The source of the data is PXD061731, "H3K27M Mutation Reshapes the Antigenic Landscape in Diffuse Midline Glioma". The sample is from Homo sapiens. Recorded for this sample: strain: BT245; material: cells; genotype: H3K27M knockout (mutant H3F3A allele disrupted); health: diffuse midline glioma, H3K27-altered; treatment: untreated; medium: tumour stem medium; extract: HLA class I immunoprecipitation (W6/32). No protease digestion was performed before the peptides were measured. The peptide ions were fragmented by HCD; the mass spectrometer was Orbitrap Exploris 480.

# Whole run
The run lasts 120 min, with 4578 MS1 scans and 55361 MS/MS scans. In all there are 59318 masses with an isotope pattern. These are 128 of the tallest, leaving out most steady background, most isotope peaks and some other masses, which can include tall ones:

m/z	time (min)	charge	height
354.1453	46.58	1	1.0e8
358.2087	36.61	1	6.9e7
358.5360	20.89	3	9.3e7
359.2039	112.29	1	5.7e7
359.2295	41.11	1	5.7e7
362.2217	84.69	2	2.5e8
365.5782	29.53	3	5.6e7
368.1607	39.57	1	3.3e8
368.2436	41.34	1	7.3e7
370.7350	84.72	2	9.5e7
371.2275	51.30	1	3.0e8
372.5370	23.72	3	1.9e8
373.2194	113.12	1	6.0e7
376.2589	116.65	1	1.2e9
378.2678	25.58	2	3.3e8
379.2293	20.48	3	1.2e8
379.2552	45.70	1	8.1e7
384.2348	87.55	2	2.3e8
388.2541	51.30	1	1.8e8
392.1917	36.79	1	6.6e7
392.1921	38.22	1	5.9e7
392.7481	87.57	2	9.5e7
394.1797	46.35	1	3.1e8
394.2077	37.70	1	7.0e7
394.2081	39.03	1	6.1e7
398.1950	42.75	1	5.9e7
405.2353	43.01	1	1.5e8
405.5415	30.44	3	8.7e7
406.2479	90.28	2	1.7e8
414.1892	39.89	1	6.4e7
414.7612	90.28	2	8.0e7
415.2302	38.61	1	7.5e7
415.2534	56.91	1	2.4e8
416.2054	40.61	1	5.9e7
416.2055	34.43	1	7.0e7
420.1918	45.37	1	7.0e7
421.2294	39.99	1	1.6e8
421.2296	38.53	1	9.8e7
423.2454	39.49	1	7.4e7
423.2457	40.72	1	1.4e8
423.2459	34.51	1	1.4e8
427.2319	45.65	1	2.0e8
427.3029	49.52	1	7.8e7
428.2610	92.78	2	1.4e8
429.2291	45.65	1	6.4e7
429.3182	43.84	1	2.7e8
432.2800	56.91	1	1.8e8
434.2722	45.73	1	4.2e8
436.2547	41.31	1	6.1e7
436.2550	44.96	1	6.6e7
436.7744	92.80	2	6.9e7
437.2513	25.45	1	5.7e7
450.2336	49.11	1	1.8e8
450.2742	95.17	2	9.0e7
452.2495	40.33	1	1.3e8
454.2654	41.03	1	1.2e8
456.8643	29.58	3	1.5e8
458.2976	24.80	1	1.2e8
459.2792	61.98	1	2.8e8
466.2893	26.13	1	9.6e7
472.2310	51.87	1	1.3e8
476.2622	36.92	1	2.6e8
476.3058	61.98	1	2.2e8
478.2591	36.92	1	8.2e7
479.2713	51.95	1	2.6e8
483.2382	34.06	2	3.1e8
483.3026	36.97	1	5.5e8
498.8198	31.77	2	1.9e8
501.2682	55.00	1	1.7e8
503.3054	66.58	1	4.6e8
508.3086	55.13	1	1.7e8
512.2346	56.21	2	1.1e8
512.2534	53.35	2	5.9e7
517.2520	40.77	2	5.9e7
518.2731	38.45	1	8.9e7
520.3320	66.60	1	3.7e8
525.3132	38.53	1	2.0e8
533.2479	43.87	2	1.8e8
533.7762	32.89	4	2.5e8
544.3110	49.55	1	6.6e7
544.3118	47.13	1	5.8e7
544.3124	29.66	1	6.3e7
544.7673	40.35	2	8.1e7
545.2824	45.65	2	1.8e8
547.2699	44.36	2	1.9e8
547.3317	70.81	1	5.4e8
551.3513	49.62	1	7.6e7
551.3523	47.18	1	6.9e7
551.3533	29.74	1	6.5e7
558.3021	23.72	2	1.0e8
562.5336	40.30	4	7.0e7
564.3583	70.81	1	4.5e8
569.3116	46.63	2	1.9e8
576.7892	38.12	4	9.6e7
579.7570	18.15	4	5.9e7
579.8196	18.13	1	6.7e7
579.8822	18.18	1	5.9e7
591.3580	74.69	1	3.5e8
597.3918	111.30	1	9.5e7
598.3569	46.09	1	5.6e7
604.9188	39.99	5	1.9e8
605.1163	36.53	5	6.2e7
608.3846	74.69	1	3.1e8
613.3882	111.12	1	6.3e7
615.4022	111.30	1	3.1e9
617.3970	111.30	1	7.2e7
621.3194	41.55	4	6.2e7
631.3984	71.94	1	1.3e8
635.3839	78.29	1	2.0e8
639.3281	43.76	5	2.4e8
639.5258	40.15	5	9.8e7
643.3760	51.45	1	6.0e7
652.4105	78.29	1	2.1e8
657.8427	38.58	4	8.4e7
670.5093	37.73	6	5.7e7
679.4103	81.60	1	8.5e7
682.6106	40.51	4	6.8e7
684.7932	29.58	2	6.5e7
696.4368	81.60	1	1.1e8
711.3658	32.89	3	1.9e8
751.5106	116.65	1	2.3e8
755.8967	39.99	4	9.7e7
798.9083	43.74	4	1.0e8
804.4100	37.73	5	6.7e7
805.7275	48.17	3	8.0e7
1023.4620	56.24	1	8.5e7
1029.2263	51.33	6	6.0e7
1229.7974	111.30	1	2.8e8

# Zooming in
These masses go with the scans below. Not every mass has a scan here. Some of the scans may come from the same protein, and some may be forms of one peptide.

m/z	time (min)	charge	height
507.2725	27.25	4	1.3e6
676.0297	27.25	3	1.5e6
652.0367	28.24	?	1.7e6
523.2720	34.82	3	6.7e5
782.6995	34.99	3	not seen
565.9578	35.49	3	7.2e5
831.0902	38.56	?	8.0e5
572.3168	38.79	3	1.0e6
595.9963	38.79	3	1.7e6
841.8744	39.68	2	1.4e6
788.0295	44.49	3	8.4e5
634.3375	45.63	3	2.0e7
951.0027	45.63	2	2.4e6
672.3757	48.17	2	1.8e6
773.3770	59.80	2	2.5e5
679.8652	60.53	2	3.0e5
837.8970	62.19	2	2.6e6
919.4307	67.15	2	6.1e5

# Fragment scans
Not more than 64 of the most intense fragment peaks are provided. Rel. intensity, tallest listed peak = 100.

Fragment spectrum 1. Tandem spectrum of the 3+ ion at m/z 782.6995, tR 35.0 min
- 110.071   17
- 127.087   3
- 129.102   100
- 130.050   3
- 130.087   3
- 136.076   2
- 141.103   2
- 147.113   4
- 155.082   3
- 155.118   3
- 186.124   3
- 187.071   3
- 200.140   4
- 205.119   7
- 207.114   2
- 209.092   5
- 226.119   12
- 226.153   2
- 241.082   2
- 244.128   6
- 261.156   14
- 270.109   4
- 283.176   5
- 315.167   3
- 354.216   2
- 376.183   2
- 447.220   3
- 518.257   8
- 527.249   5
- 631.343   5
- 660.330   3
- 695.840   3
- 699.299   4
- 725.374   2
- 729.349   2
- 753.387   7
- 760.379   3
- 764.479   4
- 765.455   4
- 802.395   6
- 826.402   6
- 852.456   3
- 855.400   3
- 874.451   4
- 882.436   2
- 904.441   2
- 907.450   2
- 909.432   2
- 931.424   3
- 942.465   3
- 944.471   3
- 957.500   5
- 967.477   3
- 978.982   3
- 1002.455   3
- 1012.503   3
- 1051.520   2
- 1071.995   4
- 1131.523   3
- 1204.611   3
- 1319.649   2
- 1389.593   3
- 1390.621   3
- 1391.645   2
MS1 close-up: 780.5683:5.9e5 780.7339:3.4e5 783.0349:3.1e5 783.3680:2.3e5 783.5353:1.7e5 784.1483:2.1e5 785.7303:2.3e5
Marked peaks:
y2 +VS: 205.119
y9: 957.500
b8: 931.424
b9 +A: 1002.455
b12 +EEE: 1389.593
Possible peptides:
- LKQDMGEEAEEEPQKVNGEVS (0.60)
From: Band 4.1-like protein 2 (EPB41L2, O43491), if the peptide is right

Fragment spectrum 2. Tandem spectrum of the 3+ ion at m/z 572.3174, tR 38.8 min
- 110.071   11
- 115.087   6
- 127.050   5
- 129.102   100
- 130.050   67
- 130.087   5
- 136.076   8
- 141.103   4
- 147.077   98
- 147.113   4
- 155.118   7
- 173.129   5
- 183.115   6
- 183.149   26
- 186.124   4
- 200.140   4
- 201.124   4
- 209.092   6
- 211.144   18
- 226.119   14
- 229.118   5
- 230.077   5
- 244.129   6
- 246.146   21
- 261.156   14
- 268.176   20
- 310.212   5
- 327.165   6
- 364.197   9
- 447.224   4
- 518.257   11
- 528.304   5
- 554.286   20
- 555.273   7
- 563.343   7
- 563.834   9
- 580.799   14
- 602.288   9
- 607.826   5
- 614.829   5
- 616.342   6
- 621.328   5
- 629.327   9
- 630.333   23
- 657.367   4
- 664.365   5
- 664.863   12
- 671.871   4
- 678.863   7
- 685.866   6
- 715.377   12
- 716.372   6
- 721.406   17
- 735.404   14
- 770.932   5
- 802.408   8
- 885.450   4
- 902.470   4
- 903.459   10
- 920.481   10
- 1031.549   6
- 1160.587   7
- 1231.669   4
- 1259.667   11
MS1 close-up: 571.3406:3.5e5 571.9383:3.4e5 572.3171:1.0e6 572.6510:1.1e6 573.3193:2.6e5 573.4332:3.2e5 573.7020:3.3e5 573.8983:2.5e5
Marked peaks:
y1 +Q: 147.077
y2 +V: 246.146
b5: 602.288
b6 +I: 715.377
b7 +S: 802.408
b8 +T: 903.459
b9 +K: 1031.549
b10 +E: 1160.587
b10(2+): 580.799
b11 +V: 1259.667
b11(2+): 630.333
b12(2+) +P: 678.863
b13(2+) +I: 735.404
y1-17: 130.050
y2-17: 229.118
b8-18: 885.450
b11-18(2+): 621.328
a11: 1231.669
internal IS-28: 173.129
internal IS-18: 183.115
internal PI-28: 183.149
internal IS: 201.124
internal PI: 211.144
internal VPI: 310.212
Possible peptides:
- SQRTEISTKEVPIVQ (0.99)
From: Band 4.1-like protein 2 (EPB41L2, O43491)

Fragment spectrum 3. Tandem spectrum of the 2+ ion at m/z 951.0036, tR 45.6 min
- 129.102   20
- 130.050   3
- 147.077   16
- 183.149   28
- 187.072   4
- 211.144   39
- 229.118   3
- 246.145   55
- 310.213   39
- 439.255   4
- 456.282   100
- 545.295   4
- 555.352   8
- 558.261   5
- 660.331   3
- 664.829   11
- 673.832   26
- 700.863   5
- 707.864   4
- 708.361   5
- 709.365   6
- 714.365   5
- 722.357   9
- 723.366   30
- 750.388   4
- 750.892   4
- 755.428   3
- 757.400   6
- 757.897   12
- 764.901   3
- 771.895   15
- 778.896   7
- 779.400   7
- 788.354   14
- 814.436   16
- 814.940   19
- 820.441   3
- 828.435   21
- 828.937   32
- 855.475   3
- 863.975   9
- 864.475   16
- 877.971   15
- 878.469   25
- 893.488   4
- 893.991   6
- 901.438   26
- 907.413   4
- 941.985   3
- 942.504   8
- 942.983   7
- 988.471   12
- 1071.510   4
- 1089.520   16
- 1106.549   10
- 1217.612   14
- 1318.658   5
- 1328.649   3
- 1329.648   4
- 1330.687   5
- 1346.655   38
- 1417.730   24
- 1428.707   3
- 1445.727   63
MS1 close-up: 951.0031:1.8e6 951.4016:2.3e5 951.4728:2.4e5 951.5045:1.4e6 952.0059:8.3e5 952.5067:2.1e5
Relative to scan 2, this peptide measures about 186.06 Da heavier. Shared peaks include scan 2's y1 and y2. Shifted by that mass: scan 2's b5 to 788.354 (b7 here), b6 to 901.438 (b8 here), b7 to 988.471 (b9 here), b8 to 1089.520 (b10 here), b9 to 1217.612 (b11 here).
Marked peaks:
y1 +Q: 147.077
y2 +V: 246.145
y4 +PI: 456.282
y5 +V: 555.352
y16(2+): 893.488
b2 +DA: 187.072
b5 +SQR: 558.261
b7 +TE: 788.354
b8 +I: 901.438
b9 +S: 988.471
b10 +T: 1089.520
b11 +K: 1217.612
b12 +E: 1346.655
b12(2+): 673.832
b13 +V: 1445.727
b13(2+): 723.366
b14(2+) +P: 771.895
b15(2+) +I: 828.435
b16(2+) +V: 877.971
y1-17: 130.050
y2-17: 229.118
y4-17: 439.255
b10-18: 1071.510
b12-18: 1328.649
b12-18(2+): 664.829
b13-17: 1428.707
b13-18(2+): 714.365
a12: 1318.658
a13: 1417.730
internal PI-28: 183.149
internal PI: 211.144
internal VPI: 310.213
b15(2+) isotope: 828.937
b16(2+) isotope: 878.469
y16(2+) isotope: 893.991
b12-18 isotope: 1329.648
Possible peptides:
- DASQRTEISTKEVPIVQ (0.99)
From: Band 4.1-like protein 2 (EPB41L2, O43491)

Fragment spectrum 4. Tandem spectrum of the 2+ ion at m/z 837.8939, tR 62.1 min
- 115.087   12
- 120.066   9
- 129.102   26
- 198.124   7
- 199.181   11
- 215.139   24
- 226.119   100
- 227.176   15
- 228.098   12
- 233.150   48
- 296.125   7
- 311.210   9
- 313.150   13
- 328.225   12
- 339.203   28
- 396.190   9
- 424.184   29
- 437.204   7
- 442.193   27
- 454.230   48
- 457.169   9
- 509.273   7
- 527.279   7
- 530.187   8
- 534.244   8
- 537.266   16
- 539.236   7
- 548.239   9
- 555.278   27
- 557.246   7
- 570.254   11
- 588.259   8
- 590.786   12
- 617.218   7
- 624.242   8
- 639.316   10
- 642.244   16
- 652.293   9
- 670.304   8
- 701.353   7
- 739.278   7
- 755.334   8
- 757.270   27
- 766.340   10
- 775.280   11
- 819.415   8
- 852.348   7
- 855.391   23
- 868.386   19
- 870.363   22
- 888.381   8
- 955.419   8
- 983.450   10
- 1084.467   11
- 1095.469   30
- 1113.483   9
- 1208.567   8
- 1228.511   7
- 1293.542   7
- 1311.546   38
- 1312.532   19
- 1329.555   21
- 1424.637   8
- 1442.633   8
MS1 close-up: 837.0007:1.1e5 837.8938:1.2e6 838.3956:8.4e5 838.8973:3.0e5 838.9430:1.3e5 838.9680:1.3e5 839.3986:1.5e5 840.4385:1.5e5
Marked peaks:
y1 +T: 120.066
y2 +L: 233.150
b4: 442.193
b5 +I: 555.278
b6 +D: 670.304
b9 +GGA: 855.391
b12 +GGD: 1084.467
b14 +SG: 1228.511
b15 +T: 1329.555
b16 +L: 1442.633
y2-18: 215.139
y3-18: 328.225
b3-18: 296.125
b4-18: 424.184
b5-18: 537.266
b6-18: 652.293
b8-18: 766.340
b15-18: 1311.546
b15-17: 1312.532
b16-18: 1424.637
internal SPQ: 313.150
internal PQI: 339.203
internal PQID: 454.230
Possible peptides:
- ESPQIDGGAGGDSGTLLT (0.99)
From: Band 4.1-like protein 2 (EPB41L2, O43491)

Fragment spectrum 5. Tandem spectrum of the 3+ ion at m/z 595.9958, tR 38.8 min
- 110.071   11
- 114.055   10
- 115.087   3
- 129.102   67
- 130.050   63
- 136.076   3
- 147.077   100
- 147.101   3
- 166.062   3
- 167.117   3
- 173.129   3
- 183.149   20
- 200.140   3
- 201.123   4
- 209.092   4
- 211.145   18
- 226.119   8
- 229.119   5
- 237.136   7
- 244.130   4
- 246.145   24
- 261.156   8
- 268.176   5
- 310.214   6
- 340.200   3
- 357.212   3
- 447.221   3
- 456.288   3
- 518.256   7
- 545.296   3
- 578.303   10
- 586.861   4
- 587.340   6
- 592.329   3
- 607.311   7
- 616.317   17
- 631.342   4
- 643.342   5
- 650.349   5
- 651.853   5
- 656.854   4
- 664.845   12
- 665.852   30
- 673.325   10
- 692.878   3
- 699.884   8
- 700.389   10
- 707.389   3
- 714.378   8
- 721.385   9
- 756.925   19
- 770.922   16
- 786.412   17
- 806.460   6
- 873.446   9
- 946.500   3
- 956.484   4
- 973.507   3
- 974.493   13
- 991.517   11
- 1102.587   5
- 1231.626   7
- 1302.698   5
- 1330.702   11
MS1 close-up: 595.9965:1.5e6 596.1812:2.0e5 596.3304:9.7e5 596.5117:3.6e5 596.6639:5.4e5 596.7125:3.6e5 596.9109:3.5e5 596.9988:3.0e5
Against scan 2, the neutral mass is about 71.04 Da heavier. Shared peaks include that scan's y1 and y2. Shifted by that mass: scan 2's b5 to 673.325 (b6 here), b6 to 786.412 (b7 here), b7 to 873.446 (b8 here), b8 to 974.493 (b9 here), b9 to 1102.587 (b10 here).
Marked peaks:
y1 +Q: 147.077
y2 +V: 246.145
b6: 673.325
b7 +I: 786.412
b8 +S: 873.446
b9 +T: 974.493
b10 +K: 1102.587
b11 +E: 1231.626
b11(2+): 616.317
b12 +V: 1330.702
b12(2+): 665.852
b13(2+) +P: 714.378
b14(2+) +I: 770.922
y1-17: 130.050
y2-17: 229.119
b9-18: 956.484
b11-18(2+): 607.311
a9: 946.500
a12: 1302.698
internal IS-28: 173.129
internal PI-28: 183.149
internal IS: 201.123
internal PI: 211.145
internal VPI: 310.214
internal KEV: 357.212
Possible peptides:
- ASQRTEISTKEVPIVQ (0.99)
From: Band 4.1-like protein 2 (EPB41L2, O43491)

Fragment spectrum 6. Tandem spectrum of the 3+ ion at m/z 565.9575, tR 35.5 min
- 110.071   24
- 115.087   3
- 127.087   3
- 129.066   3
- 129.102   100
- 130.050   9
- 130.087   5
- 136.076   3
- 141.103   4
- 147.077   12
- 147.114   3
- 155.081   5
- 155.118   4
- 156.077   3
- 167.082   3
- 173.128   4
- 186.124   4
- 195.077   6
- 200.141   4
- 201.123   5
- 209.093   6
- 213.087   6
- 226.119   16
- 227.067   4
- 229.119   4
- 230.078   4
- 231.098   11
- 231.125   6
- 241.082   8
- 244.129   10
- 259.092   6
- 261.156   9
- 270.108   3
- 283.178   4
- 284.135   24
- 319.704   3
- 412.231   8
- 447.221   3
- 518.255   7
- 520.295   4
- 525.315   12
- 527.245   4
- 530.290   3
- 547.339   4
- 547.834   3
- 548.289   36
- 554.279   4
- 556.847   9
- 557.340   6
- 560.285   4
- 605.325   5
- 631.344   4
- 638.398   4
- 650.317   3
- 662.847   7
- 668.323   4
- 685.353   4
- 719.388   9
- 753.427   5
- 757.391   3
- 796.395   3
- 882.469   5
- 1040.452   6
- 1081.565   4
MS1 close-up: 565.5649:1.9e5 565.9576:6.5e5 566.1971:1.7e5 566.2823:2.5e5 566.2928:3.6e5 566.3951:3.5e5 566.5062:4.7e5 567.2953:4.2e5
Marked peaks:
y1 +Q: 147.077
y2 +H: 284.135
y3 +K: 412.231
y4 +L: 525.315
y5 +I: 638.398
y5(2+): 319.704
y6 +D: 753.427
y7 +E: 882.469
y9 +AQ: 1081.565
y11(2+) +DK: 662.847
y12(2+) +L: 719.388
b2 +EE: 259.092
y1-18: 129.066
y1-17: 130.050
b2-18: 241.082
b6-18: 668.323
b9-18: 1040.452
a2: 231.098
precursor-17(3+): 560.285
Imm-H: 110.071
Possible peptides:
- EELDKAQEDILKHQ (0.99)
From: Band 4.1-like protein 2 (EPB41L2, O43491)

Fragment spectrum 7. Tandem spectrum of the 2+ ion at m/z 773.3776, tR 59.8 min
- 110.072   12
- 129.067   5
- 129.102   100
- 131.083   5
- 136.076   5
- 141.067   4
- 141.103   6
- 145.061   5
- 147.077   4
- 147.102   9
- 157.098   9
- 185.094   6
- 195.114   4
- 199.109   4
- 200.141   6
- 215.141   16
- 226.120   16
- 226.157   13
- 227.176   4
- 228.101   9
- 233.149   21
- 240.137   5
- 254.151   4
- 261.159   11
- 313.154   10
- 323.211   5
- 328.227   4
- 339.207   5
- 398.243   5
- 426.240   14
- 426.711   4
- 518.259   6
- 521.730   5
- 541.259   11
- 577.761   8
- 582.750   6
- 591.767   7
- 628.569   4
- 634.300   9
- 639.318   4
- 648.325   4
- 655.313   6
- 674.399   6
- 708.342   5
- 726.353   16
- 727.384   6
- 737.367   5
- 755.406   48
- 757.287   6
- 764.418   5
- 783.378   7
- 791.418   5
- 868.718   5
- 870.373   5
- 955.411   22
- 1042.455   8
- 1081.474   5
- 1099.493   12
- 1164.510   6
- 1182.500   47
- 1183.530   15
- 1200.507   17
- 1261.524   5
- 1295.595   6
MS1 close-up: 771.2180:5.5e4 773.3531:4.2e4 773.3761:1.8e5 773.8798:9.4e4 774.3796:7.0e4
Compared with scan 4, this peptide measures about 129.03 Da lighter. Shared peaks include that scan's y2. Moved by the same mass: scan 4's b4 to 313.154 (b3 here), b5 to 426.240 (b4 here), b6 to 541.259 (b5 here), b9 to 726.353 (b8 here), b14 to 1099.493 (b13 here).
Marked peaks:
y2 +LT: 233.149
b2 +SP: 185.094
b3 +Q: 313.154
b4 +I: 426.240
b5 +D: 541.259
b7 +GG: 655.313
b8 +A: 726.353
b9 +G: 783.378
b11 +GD: 955.411
b12 +S: 1042.455
b13 +G: 1099.493
b14 +T: 1200.507
y2-18: 215.141
y3-18: 328.227
b8-18: 708.342
b13-18: 1081.474
b14-18: 1182.500
b15-18: 1295.595
a2: 157.098
a4: 398.243
internal PQI: 339.207
Possible peptides:
- SPQIDGGAGGDSGTLLT (0.99)
From: Band 4.1-like protein 2 (EPB41L2, O43491)

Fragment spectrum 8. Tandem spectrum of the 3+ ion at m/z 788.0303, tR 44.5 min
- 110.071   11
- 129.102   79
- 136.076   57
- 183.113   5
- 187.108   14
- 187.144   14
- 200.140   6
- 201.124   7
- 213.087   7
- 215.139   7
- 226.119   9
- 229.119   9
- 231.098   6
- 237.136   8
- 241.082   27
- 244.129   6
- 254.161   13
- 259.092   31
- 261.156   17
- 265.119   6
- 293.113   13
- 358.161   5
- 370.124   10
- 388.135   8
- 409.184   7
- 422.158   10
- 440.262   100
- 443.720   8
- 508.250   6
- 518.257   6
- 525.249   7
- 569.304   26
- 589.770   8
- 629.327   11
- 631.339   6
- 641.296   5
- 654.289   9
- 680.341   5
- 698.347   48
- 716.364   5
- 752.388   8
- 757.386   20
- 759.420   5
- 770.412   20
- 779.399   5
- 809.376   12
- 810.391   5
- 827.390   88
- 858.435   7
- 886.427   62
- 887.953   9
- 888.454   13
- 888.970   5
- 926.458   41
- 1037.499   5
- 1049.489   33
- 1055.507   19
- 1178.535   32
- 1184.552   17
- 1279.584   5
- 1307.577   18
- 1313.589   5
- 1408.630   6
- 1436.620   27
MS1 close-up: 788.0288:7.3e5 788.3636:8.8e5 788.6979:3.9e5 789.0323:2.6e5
Marked peaks:
y2 +PA: 187.108
y4 +PR: 440.262
y5 +E: 569.304
y6 +E: 698.347
y7 +E: 827.390
y8 +V: 926.458
y9 +E: 1055.507
y10 +E: 1184.552
y11 +E: 1313.589
b2 +TI: 215.139
b5 +REE: 629.327
b6 +Q: 757.386
b7 +E: 886.427
b7(2+): 443.720
b8 +Y: 1049.489
b8(2+): 525.249
b9 +E: 1178.535
b9(2+): 589.770
b10 +E: 1307.577
b10(2+): 654.289
b11 +E: 1436.620
y6-18: 680.341
y7-18: 809.376
y9-18: 1037.499
a2: 187.144
a7: 858.435
a10: 1279.584
a11: 1408.630
internal EV-28: 201.124
internal EV: 229.119
internal EE-28: 231.098
internal EE-18: 241.082
internal PR: 254.161
internal EE: 259.092
internal EY-28: 265.119
internal EY: 293.113
internal EEV: 358.161
internal EEE-18: 370.124
internal EEE: 388.135
internal EYE: 422.158
Imm-Y: 136.076
Possible peptides:
- TIREEQEYEEEVEEEPRPA (0.99)
From: Band 4.1-like protein 2 (EPB41L2, O43491)

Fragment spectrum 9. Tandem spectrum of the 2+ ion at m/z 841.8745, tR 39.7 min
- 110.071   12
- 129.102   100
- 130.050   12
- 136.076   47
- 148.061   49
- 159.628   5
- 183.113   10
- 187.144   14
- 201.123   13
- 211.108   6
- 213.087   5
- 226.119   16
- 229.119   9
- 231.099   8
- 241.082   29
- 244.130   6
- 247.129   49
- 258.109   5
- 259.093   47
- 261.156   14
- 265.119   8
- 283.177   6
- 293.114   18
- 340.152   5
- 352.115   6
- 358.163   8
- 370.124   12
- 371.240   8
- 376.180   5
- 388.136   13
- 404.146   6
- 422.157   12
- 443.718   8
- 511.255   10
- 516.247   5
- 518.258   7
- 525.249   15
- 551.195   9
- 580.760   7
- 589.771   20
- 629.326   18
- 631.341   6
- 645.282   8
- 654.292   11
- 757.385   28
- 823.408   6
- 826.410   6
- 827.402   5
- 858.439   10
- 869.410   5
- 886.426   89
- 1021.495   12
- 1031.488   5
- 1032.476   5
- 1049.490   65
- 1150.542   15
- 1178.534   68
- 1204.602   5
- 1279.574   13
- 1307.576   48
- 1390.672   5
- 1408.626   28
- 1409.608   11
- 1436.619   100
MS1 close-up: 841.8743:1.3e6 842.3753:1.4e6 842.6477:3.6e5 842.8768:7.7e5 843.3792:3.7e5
Relative to scan 8, the neutral mass is about 679.33 Da lighter. Recurring here: that scan's b7(2+), b8, b8(2+), b9, b9(2+), b10, b10(2+) and b11. Shifted by that mass: that scan's y7 to 148.061 (y1 here), y8 to 247.129 (y2 here).
Marked peaks:
y1 +E: 148.061
y2 +V: 247.129
b3 +TIR: 371.240
b5 +EE: 629.326
b6 +Q: 757.385
b7 +E: 886.426
b7(2+): 443.718
b8 +Y: 1049.490
b8(2+): 525.249
b9 +E: 1178.534
b9(2+): 589.771
b10 +E: 1307.576
b10(2+): 654.292
b11 +E: 1436.619
y1-18: 130.050
y2-18: 229.119
y3-18: 358.163
b8-18: 1031.488
b8-18(2+): 516.247
b9-18(2+): 580.760
b10-18(2+): 645.282
a2: 187.144
a8: 1021.495
a9: 1150.542
a10: 1279.574
a11: 1408.626
internal EE-28: 231.099
internal EE-18: 241.082
internal EQ: 258.109
internal EE: 259.093
internal EY-28: 265.119
internal EY: 293.114
internal EEE-18: 370.124
internal EEE: 388.136
internal EYE-18: 404.146
internal EYE: 422.157
internal EYEE: 551.195
Imm-Y: 136.076
Possible peptides:
- TIREEQEYEEEVE (0.99)
From: Band 4.1-like protein 2 (EPB41L2, O43491)

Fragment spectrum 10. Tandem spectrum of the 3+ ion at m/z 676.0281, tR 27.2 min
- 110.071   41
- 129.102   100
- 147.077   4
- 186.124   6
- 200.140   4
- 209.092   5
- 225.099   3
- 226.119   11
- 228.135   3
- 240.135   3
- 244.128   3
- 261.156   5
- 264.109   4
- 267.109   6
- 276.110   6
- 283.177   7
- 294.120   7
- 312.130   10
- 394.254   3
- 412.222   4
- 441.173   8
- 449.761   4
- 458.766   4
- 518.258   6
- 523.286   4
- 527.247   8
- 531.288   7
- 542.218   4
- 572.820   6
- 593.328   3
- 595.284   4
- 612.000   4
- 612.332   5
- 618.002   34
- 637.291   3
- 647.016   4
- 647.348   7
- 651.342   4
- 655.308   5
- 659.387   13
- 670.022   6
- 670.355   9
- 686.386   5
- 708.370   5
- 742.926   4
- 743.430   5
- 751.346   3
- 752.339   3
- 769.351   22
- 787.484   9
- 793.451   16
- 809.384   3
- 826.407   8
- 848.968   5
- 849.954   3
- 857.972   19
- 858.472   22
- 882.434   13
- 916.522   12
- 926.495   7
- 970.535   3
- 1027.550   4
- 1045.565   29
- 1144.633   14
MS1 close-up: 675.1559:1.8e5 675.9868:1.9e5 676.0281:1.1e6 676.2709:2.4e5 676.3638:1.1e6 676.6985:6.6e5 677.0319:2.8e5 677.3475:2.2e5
Marked peaks:
y5: 531.288
y6 +K: 659.387
y7 +K: 787.484
y8 +E: 916.522
y8(2+): 458.766
y9 +E: 1045.565
y9(2+): 523.286
y10 +V: 1144.633
y10(2+): 572.820
y12(2+) +NI: 686.386
y13(2+) +L: 742.926
y14(2+) +T: 793.451
y15(2+) +E: 857.972
y16(3+) +H: 618.002
y17(3+) +S: 647.016
b3 +SSH: 312.130
b4 +E: 441.173
b5 +T: 542.218
b6 +L: 655.308
b7 +N: 769.351
b8 +I: 882.434
y8-18(2+): 449.761
y9-18: 1027.550
y15-18(2+): 848.968
b3-18: 294.120
b6-18: 637.291
b7-18: 751.346
a2: 147.077
precursor-18(3+): 670.022
precursor-17(3+): 670.355
internal LN-28: 200.140
internal SH: 225.099
internal LN: 228.135
internal HE: 267.109
Imm-H: 110.071
y17(3+) isotope: 647.348
y13(2+) isotope: 743.430
y15(2+) isotope: 858.472
Possible peptides:
- SSHETLNIVEEKKRAEVG (0.99)
From: Band 4.1-like protein 2 (EPB41L2, O43491)

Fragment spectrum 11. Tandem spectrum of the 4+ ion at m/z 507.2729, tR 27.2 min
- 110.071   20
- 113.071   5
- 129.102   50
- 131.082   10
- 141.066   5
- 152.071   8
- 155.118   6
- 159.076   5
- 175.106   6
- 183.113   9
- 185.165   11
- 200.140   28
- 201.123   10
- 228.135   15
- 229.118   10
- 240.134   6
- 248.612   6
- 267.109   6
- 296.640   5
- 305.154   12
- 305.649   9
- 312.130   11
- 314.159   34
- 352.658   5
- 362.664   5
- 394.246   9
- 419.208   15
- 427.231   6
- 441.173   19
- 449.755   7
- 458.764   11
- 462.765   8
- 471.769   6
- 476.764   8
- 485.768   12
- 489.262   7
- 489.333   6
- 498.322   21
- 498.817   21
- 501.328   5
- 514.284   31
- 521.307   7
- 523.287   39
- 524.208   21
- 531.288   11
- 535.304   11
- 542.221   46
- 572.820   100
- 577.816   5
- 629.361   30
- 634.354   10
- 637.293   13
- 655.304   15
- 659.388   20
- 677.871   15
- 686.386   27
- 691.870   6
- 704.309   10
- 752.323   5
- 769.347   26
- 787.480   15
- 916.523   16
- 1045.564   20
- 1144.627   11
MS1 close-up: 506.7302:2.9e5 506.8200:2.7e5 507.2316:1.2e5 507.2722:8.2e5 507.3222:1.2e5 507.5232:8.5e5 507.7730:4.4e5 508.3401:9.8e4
The same neutral mass as scan 10, in a different charge state and at about the same time. Recurring here: that scan's y7, y8, y8(2+), y9, y9(2+), y10, y10(2+) and y12(2+).
Marked peaks:
y2 +VG: 175.106
y5 +RAE: 531.288
y6 +K: 659.388
y7 +K: 787.480
y7(2+): 394.246
y8 +E: 916.523
y8(2+): 458.764
y9 +E: 1045.564
y9(2+): 523.287
y10 +V: 1144.627
y10(2+): 572.820
y11(2+) +I: 629.361
y12(2+) +N: 686.386
b3 +SSH: 312.130
b4 +E: 441.173
b5 +T: 542.221
b6 +L: 655.304
b7 +N: 769.347
y8-18(2+): 449.755
y9-18(2+): 514.284
y12-17(2+): 677.871
b5-18: 524.208
b6-18: 637.293
b7-17: 752.323
internal LN-28: 200.140
internal VE-28: 201.123
internal LN: 228.135
internal VE: 229.118
internal HE: 267.109
Imm-H: 110.071
Possible peptides:
- SSHETLNIVEEKKRAEVG (0.99)
From: Band 4.1-like protein 2 (EPB41L2, O43491)

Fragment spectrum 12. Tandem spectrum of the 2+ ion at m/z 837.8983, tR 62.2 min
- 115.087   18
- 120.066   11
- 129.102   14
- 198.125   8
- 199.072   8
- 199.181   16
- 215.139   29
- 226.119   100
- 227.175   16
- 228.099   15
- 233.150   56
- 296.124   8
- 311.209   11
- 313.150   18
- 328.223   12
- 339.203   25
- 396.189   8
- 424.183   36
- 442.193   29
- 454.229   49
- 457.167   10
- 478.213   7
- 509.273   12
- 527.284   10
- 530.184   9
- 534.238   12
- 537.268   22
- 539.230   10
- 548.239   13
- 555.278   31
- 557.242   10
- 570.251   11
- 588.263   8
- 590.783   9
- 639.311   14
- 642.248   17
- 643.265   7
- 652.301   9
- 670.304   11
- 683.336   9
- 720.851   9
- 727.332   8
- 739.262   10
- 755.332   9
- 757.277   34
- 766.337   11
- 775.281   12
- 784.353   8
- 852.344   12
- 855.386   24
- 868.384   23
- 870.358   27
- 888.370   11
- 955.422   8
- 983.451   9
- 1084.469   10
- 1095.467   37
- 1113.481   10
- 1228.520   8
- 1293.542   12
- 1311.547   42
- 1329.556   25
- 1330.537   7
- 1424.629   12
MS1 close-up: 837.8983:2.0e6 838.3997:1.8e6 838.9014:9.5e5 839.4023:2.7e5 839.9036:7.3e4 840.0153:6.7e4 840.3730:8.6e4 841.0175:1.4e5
Same precursor as scan 4 and at about the same time. Shared peaks include scan 4's b5, b6, b9, b12, b14, b15, y1 and y2.
Marked peaks:
y1 +T: 120.066
y2 +L: 233.150
b4: 442.193
b5 +I: 555.278
b6 +D: 670.304
b7 +G: 727.332
b8 +G: 784.353
b9 +A: 855.386
b12 +GGD: 1084.469
b14 +SG: 1228.520
b15 +T: 1329.556
y2-18: 215.139
y3-18: 328.223
b2-18: 199.072
b3-18: 296.124
b4-18: 424.183
b5-18: 537.268
b6-18: 652.301
b8-18: 766.337
b15-18: 1311.547
b16-18: 1424.629
a5: 527.284
internal SPQ: 313.150
internal PQI: 339.203
internal PQID: 454.229
Possible peptides:
- ESPQIDGGAGGDSGTLLT (0.99)
From: Band 4.1-like protein 2 (EPB41L2, O43491)

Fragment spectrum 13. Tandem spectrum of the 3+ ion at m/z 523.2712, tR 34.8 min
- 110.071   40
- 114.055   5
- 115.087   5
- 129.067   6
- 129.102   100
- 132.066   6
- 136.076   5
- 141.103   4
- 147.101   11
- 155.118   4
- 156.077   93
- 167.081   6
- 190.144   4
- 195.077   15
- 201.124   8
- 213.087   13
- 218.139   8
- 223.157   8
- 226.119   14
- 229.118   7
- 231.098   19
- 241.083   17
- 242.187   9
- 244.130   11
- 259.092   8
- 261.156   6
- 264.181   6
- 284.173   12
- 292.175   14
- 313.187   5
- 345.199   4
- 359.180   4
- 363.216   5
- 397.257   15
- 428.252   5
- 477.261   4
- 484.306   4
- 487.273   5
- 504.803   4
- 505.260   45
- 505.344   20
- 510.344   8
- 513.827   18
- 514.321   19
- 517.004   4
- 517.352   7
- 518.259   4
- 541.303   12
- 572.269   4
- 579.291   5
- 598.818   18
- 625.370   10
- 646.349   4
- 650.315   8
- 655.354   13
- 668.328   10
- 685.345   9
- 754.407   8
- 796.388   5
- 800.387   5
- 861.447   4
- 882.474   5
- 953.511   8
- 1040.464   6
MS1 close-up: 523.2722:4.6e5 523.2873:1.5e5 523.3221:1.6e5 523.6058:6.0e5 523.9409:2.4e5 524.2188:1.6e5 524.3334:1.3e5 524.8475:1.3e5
Compared with scan 6, this peptide measures about 128.06 Da lighter. The peaks in common include scan 6's b2. Shifted by that mass: that scan's y2 to 156.077 (y1 here), y3 to 284.173 (y2 here), y4 to 397.257 (y3 here), y5 to 510.344 (y4 here), y6 to 625.370 (y5 here).
Marked peaks:
y1 +H: 156.077
y2 +K: 284.173
y3 +L: 397.257
y4 +I: 510.344
y5 +D: 625.370
y5(2+): 313.187
y6 +E: 754.407
y7 +Q: 882.474
y8 +A: 953.511
y8(2+): 477.261
y9(2+) +K: 541.303
y10(2+) +D: 598.818
y11(2+) +L: 655.354
b2 +EE: 259.092
y11-18(2+): 646.349
b2-18: 241.083
b6-18: 668.328
b7-18: 796.388
b9-18: 1040.464
a2: 231.098
internal LD-28: 201.124
internal LD: 229.118
internal LK: 242.187
internal DK: 244.130
internal LDKA: 428.252
Imm-H: 110.071
Possible peptides:
- EELDKAQEDILKH (0.99)
From: Band 4.1-like protein 2 (EPB41L2, O43491)

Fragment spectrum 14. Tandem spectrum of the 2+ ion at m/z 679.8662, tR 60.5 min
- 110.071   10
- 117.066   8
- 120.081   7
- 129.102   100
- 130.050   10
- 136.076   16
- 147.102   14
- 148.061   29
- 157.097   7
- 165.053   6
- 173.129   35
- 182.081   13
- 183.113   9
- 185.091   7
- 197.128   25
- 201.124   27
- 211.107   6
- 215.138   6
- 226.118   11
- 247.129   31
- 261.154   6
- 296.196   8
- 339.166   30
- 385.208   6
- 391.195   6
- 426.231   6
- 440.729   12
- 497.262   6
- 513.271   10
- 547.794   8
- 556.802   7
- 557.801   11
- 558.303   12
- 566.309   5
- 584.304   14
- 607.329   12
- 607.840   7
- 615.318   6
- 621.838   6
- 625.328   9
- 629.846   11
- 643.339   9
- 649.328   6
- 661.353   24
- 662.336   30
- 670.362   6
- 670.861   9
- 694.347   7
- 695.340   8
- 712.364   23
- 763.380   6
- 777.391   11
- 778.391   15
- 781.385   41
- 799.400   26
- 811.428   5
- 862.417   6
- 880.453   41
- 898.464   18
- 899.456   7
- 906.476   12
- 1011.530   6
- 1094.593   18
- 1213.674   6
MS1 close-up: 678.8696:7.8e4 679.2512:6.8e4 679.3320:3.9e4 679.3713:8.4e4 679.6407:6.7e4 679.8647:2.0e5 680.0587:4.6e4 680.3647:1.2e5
Marked peaks:
y1 +E: 148.061
y2 +V: 247.129
b2 +SP: 185.091
b4 +VT: 385.208
b5 +Q: 513.271
b6 +A: 584.304
b8 +GA: 712.364
b9 +S: 799.400
b10 +V: 898.464
y1-18: 130.050
b8-18: 694.347
b8-17: 695.340
b9-18: 781.385
b10-18: 880.453
b12-18: 1094.593
a2: 157.097
precursor-18(2+): 670.861
Possible peptides:
- SPVTQAGASVITVE (0.99)
From: Band 4.1-like protein 2 (EPB41L2, O43491)

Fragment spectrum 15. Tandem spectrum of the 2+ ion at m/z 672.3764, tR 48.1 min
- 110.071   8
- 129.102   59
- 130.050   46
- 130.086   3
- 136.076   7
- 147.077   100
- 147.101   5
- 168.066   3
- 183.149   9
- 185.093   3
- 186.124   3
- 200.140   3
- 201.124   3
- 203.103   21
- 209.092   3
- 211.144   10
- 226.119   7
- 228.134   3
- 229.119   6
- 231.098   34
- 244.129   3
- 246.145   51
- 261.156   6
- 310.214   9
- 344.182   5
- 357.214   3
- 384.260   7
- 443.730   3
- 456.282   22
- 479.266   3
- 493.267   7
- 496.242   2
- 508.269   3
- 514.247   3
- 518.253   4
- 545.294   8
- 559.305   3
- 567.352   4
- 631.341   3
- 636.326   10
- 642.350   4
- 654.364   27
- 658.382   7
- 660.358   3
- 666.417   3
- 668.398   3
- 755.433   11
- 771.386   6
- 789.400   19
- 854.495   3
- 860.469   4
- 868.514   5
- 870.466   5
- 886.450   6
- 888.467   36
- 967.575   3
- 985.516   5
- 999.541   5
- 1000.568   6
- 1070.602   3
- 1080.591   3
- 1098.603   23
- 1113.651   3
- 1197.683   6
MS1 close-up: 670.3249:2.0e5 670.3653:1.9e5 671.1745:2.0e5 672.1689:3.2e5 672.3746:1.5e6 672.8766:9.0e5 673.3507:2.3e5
Compared with scan 2, this peptide measures about 371.19 Da lighter. Shared peaks include that scan's y1 and y2. Shifted by that mass: that scan's b5 to 231.098 (b2 here), b6 to 344.182 (b3 here), b9 to 660.358 (b6 here), b10 to 789.400 (b7 here), b11 to 888.467 (b8 here).
Marked peaks:
y1 +Q: 147.077
y2 +V: 246.145
y4 +PI: 456.282
y9: 1000.568
y10 +I: 1113.651
b2 +TE: 231.098
b3 +I: 344.182
b6 +STK: 660.358
b7 +E: 789.400
b8 +V: 888.467
b9 +P: 985.516
b9(2+): 493.267
b10 +I: 1098.603
b11 +V: 1197.683
y1-17: 130.050
y2-18: 228.134
y2-17: 229.119
b5-18: 514.247
b6-18: 642.350
b7-18: 771.386
b10-18: 1080.591
a2: 203.103
a8: 860.469
internal PI-28: 183.149
internal IS: 201.124
internal PI: 211.144
internal VPI: 310.214
internal KEV: 357.214
Possible peptides:
- TEISTKEVPIVQ (0.98)
From: Band 4.1-like protein 2 (EPB41L2, O43491)

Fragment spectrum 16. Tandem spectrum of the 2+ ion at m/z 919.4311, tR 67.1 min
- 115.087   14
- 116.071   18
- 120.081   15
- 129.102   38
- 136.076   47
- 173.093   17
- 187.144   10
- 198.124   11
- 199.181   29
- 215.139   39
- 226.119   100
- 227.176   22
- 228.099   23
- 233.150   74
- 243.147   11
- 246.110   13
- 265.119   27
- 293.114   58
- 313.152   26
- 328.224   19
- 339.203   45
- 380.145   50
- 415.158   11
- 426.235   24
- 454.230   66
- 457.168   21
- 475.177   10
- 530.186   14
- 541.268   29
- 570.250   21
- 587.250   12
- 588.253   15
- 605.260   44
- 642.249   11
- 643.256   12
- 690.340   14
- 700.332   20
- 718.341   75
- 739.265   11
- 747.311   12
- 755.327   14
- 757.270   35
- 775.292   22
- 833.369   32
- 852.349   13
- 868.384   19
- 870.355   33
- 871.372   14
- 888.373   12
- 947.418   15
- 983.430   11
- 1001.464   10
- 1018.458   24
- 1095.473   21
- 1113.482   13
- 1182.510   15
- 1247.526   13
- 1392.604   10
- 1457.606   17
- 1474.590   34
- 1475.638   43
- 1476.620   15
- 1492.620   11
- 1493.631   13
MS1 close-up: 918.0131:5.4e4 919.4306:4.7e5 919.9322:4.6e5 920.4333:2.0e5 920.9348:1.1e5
Compared with scan 12, the neutral mass is about 163.07 Da heavier. Shared peaks include scan 12's y2. Moved by the same mass: scan 12's b4 to 605.260 (b5 here), b5 to 718.341 (b6 here), b6 to 833.369 (b7 here), b8 to 947.418 (b9 here), b9 to 1018.458 (b10 here).
Marked peaks:
y2 +LT: 233.150
b2 +YE: 293.114
b3 +S: 380.145
b5 +PQ: 605.260
b6 +I: 718.341
b7 +D: 833.369
b9 +GG: 947.418
b10 +A: 1018.458
b13 +GGD: 1247.526
b16 +SGT: 1492.620
y2-18: 215.139
y3-18: 328.224
b5-18: 587.250
b6-18: 700.332
b16-18: 1474.590
a2: 265.119
internal SGT-18: 228.099
internal SGT: 246.110
internal SPQ: 313.152
internal PQI: 339.203
internal SPQI: 426.235
internal PQID: 454.230
Imm-Y: 136.076
b16 isotope: 1493.631
Possible peptides:
- YESPQIDGGAGGDSGTLLT (0.99)
From: Band 4.1-like protein 2 (EPB41L2, O43491)

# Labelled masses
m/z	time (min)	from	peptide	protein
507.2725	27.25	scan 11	SSHETLNIVEEKKRAEVG	EPB41L2
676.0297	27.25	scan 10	SSHETLNIVEEKKRAEVG	EPB41L2
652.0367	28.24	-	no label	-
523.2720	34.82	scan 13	EELDKAQEDILKH	EPB41L2
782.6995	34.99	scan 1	LKQDMGEEAEEEPQKVNGEVS (uncertain)	EPB41L2, if the peptide is right
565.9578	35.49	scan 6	EELDKAQEDILKHQ	EPB41L2
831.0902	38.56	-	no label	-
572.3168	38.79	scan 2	SQRTEISTKEVPIVQ	EPB41L2
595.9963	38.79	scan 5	ASQRTEISTKEVPIVQ	EPB41L2
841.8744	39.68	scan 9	TIREEQEYEEEVE	EPB41L2
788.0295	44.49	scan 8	TIREEQEYEEEVEEEPRPA	EPB41L2
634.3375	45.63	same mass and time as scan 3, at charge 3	DASQRTEISTKEVPIVQ	EPB41L2
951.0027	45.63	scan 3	DASQRTEISTKEVPIVQ	EPB41L2
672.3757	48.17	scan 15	TEISTKEVPIVQ	EPB41L2
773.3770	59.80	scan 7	SPQIDGGAGGDSGTLLT	EPB41L2
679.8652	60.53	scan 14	SPVTQAGASVITVE	EPB41L2
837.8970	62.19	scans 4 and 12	ESPQIDGGAGGDSGTLLT	EPB41L2
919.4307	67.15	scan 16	YESPQIDGGAGGDSGTLLT	EPB41L2

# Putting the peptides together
- Scans 2, 3, 4, 5, 6, 7, 8, 9, 10, 11, 12, 13, 14, 15 and 16: 13 peptides of Band 4.1-like protein 2 (EPB41L2, O43491). These scans cover residues 632-645, 682-699, 766-784, 798-811, 882-898 and 906-924 of its 1005 residues. Scan 1 may belong here too.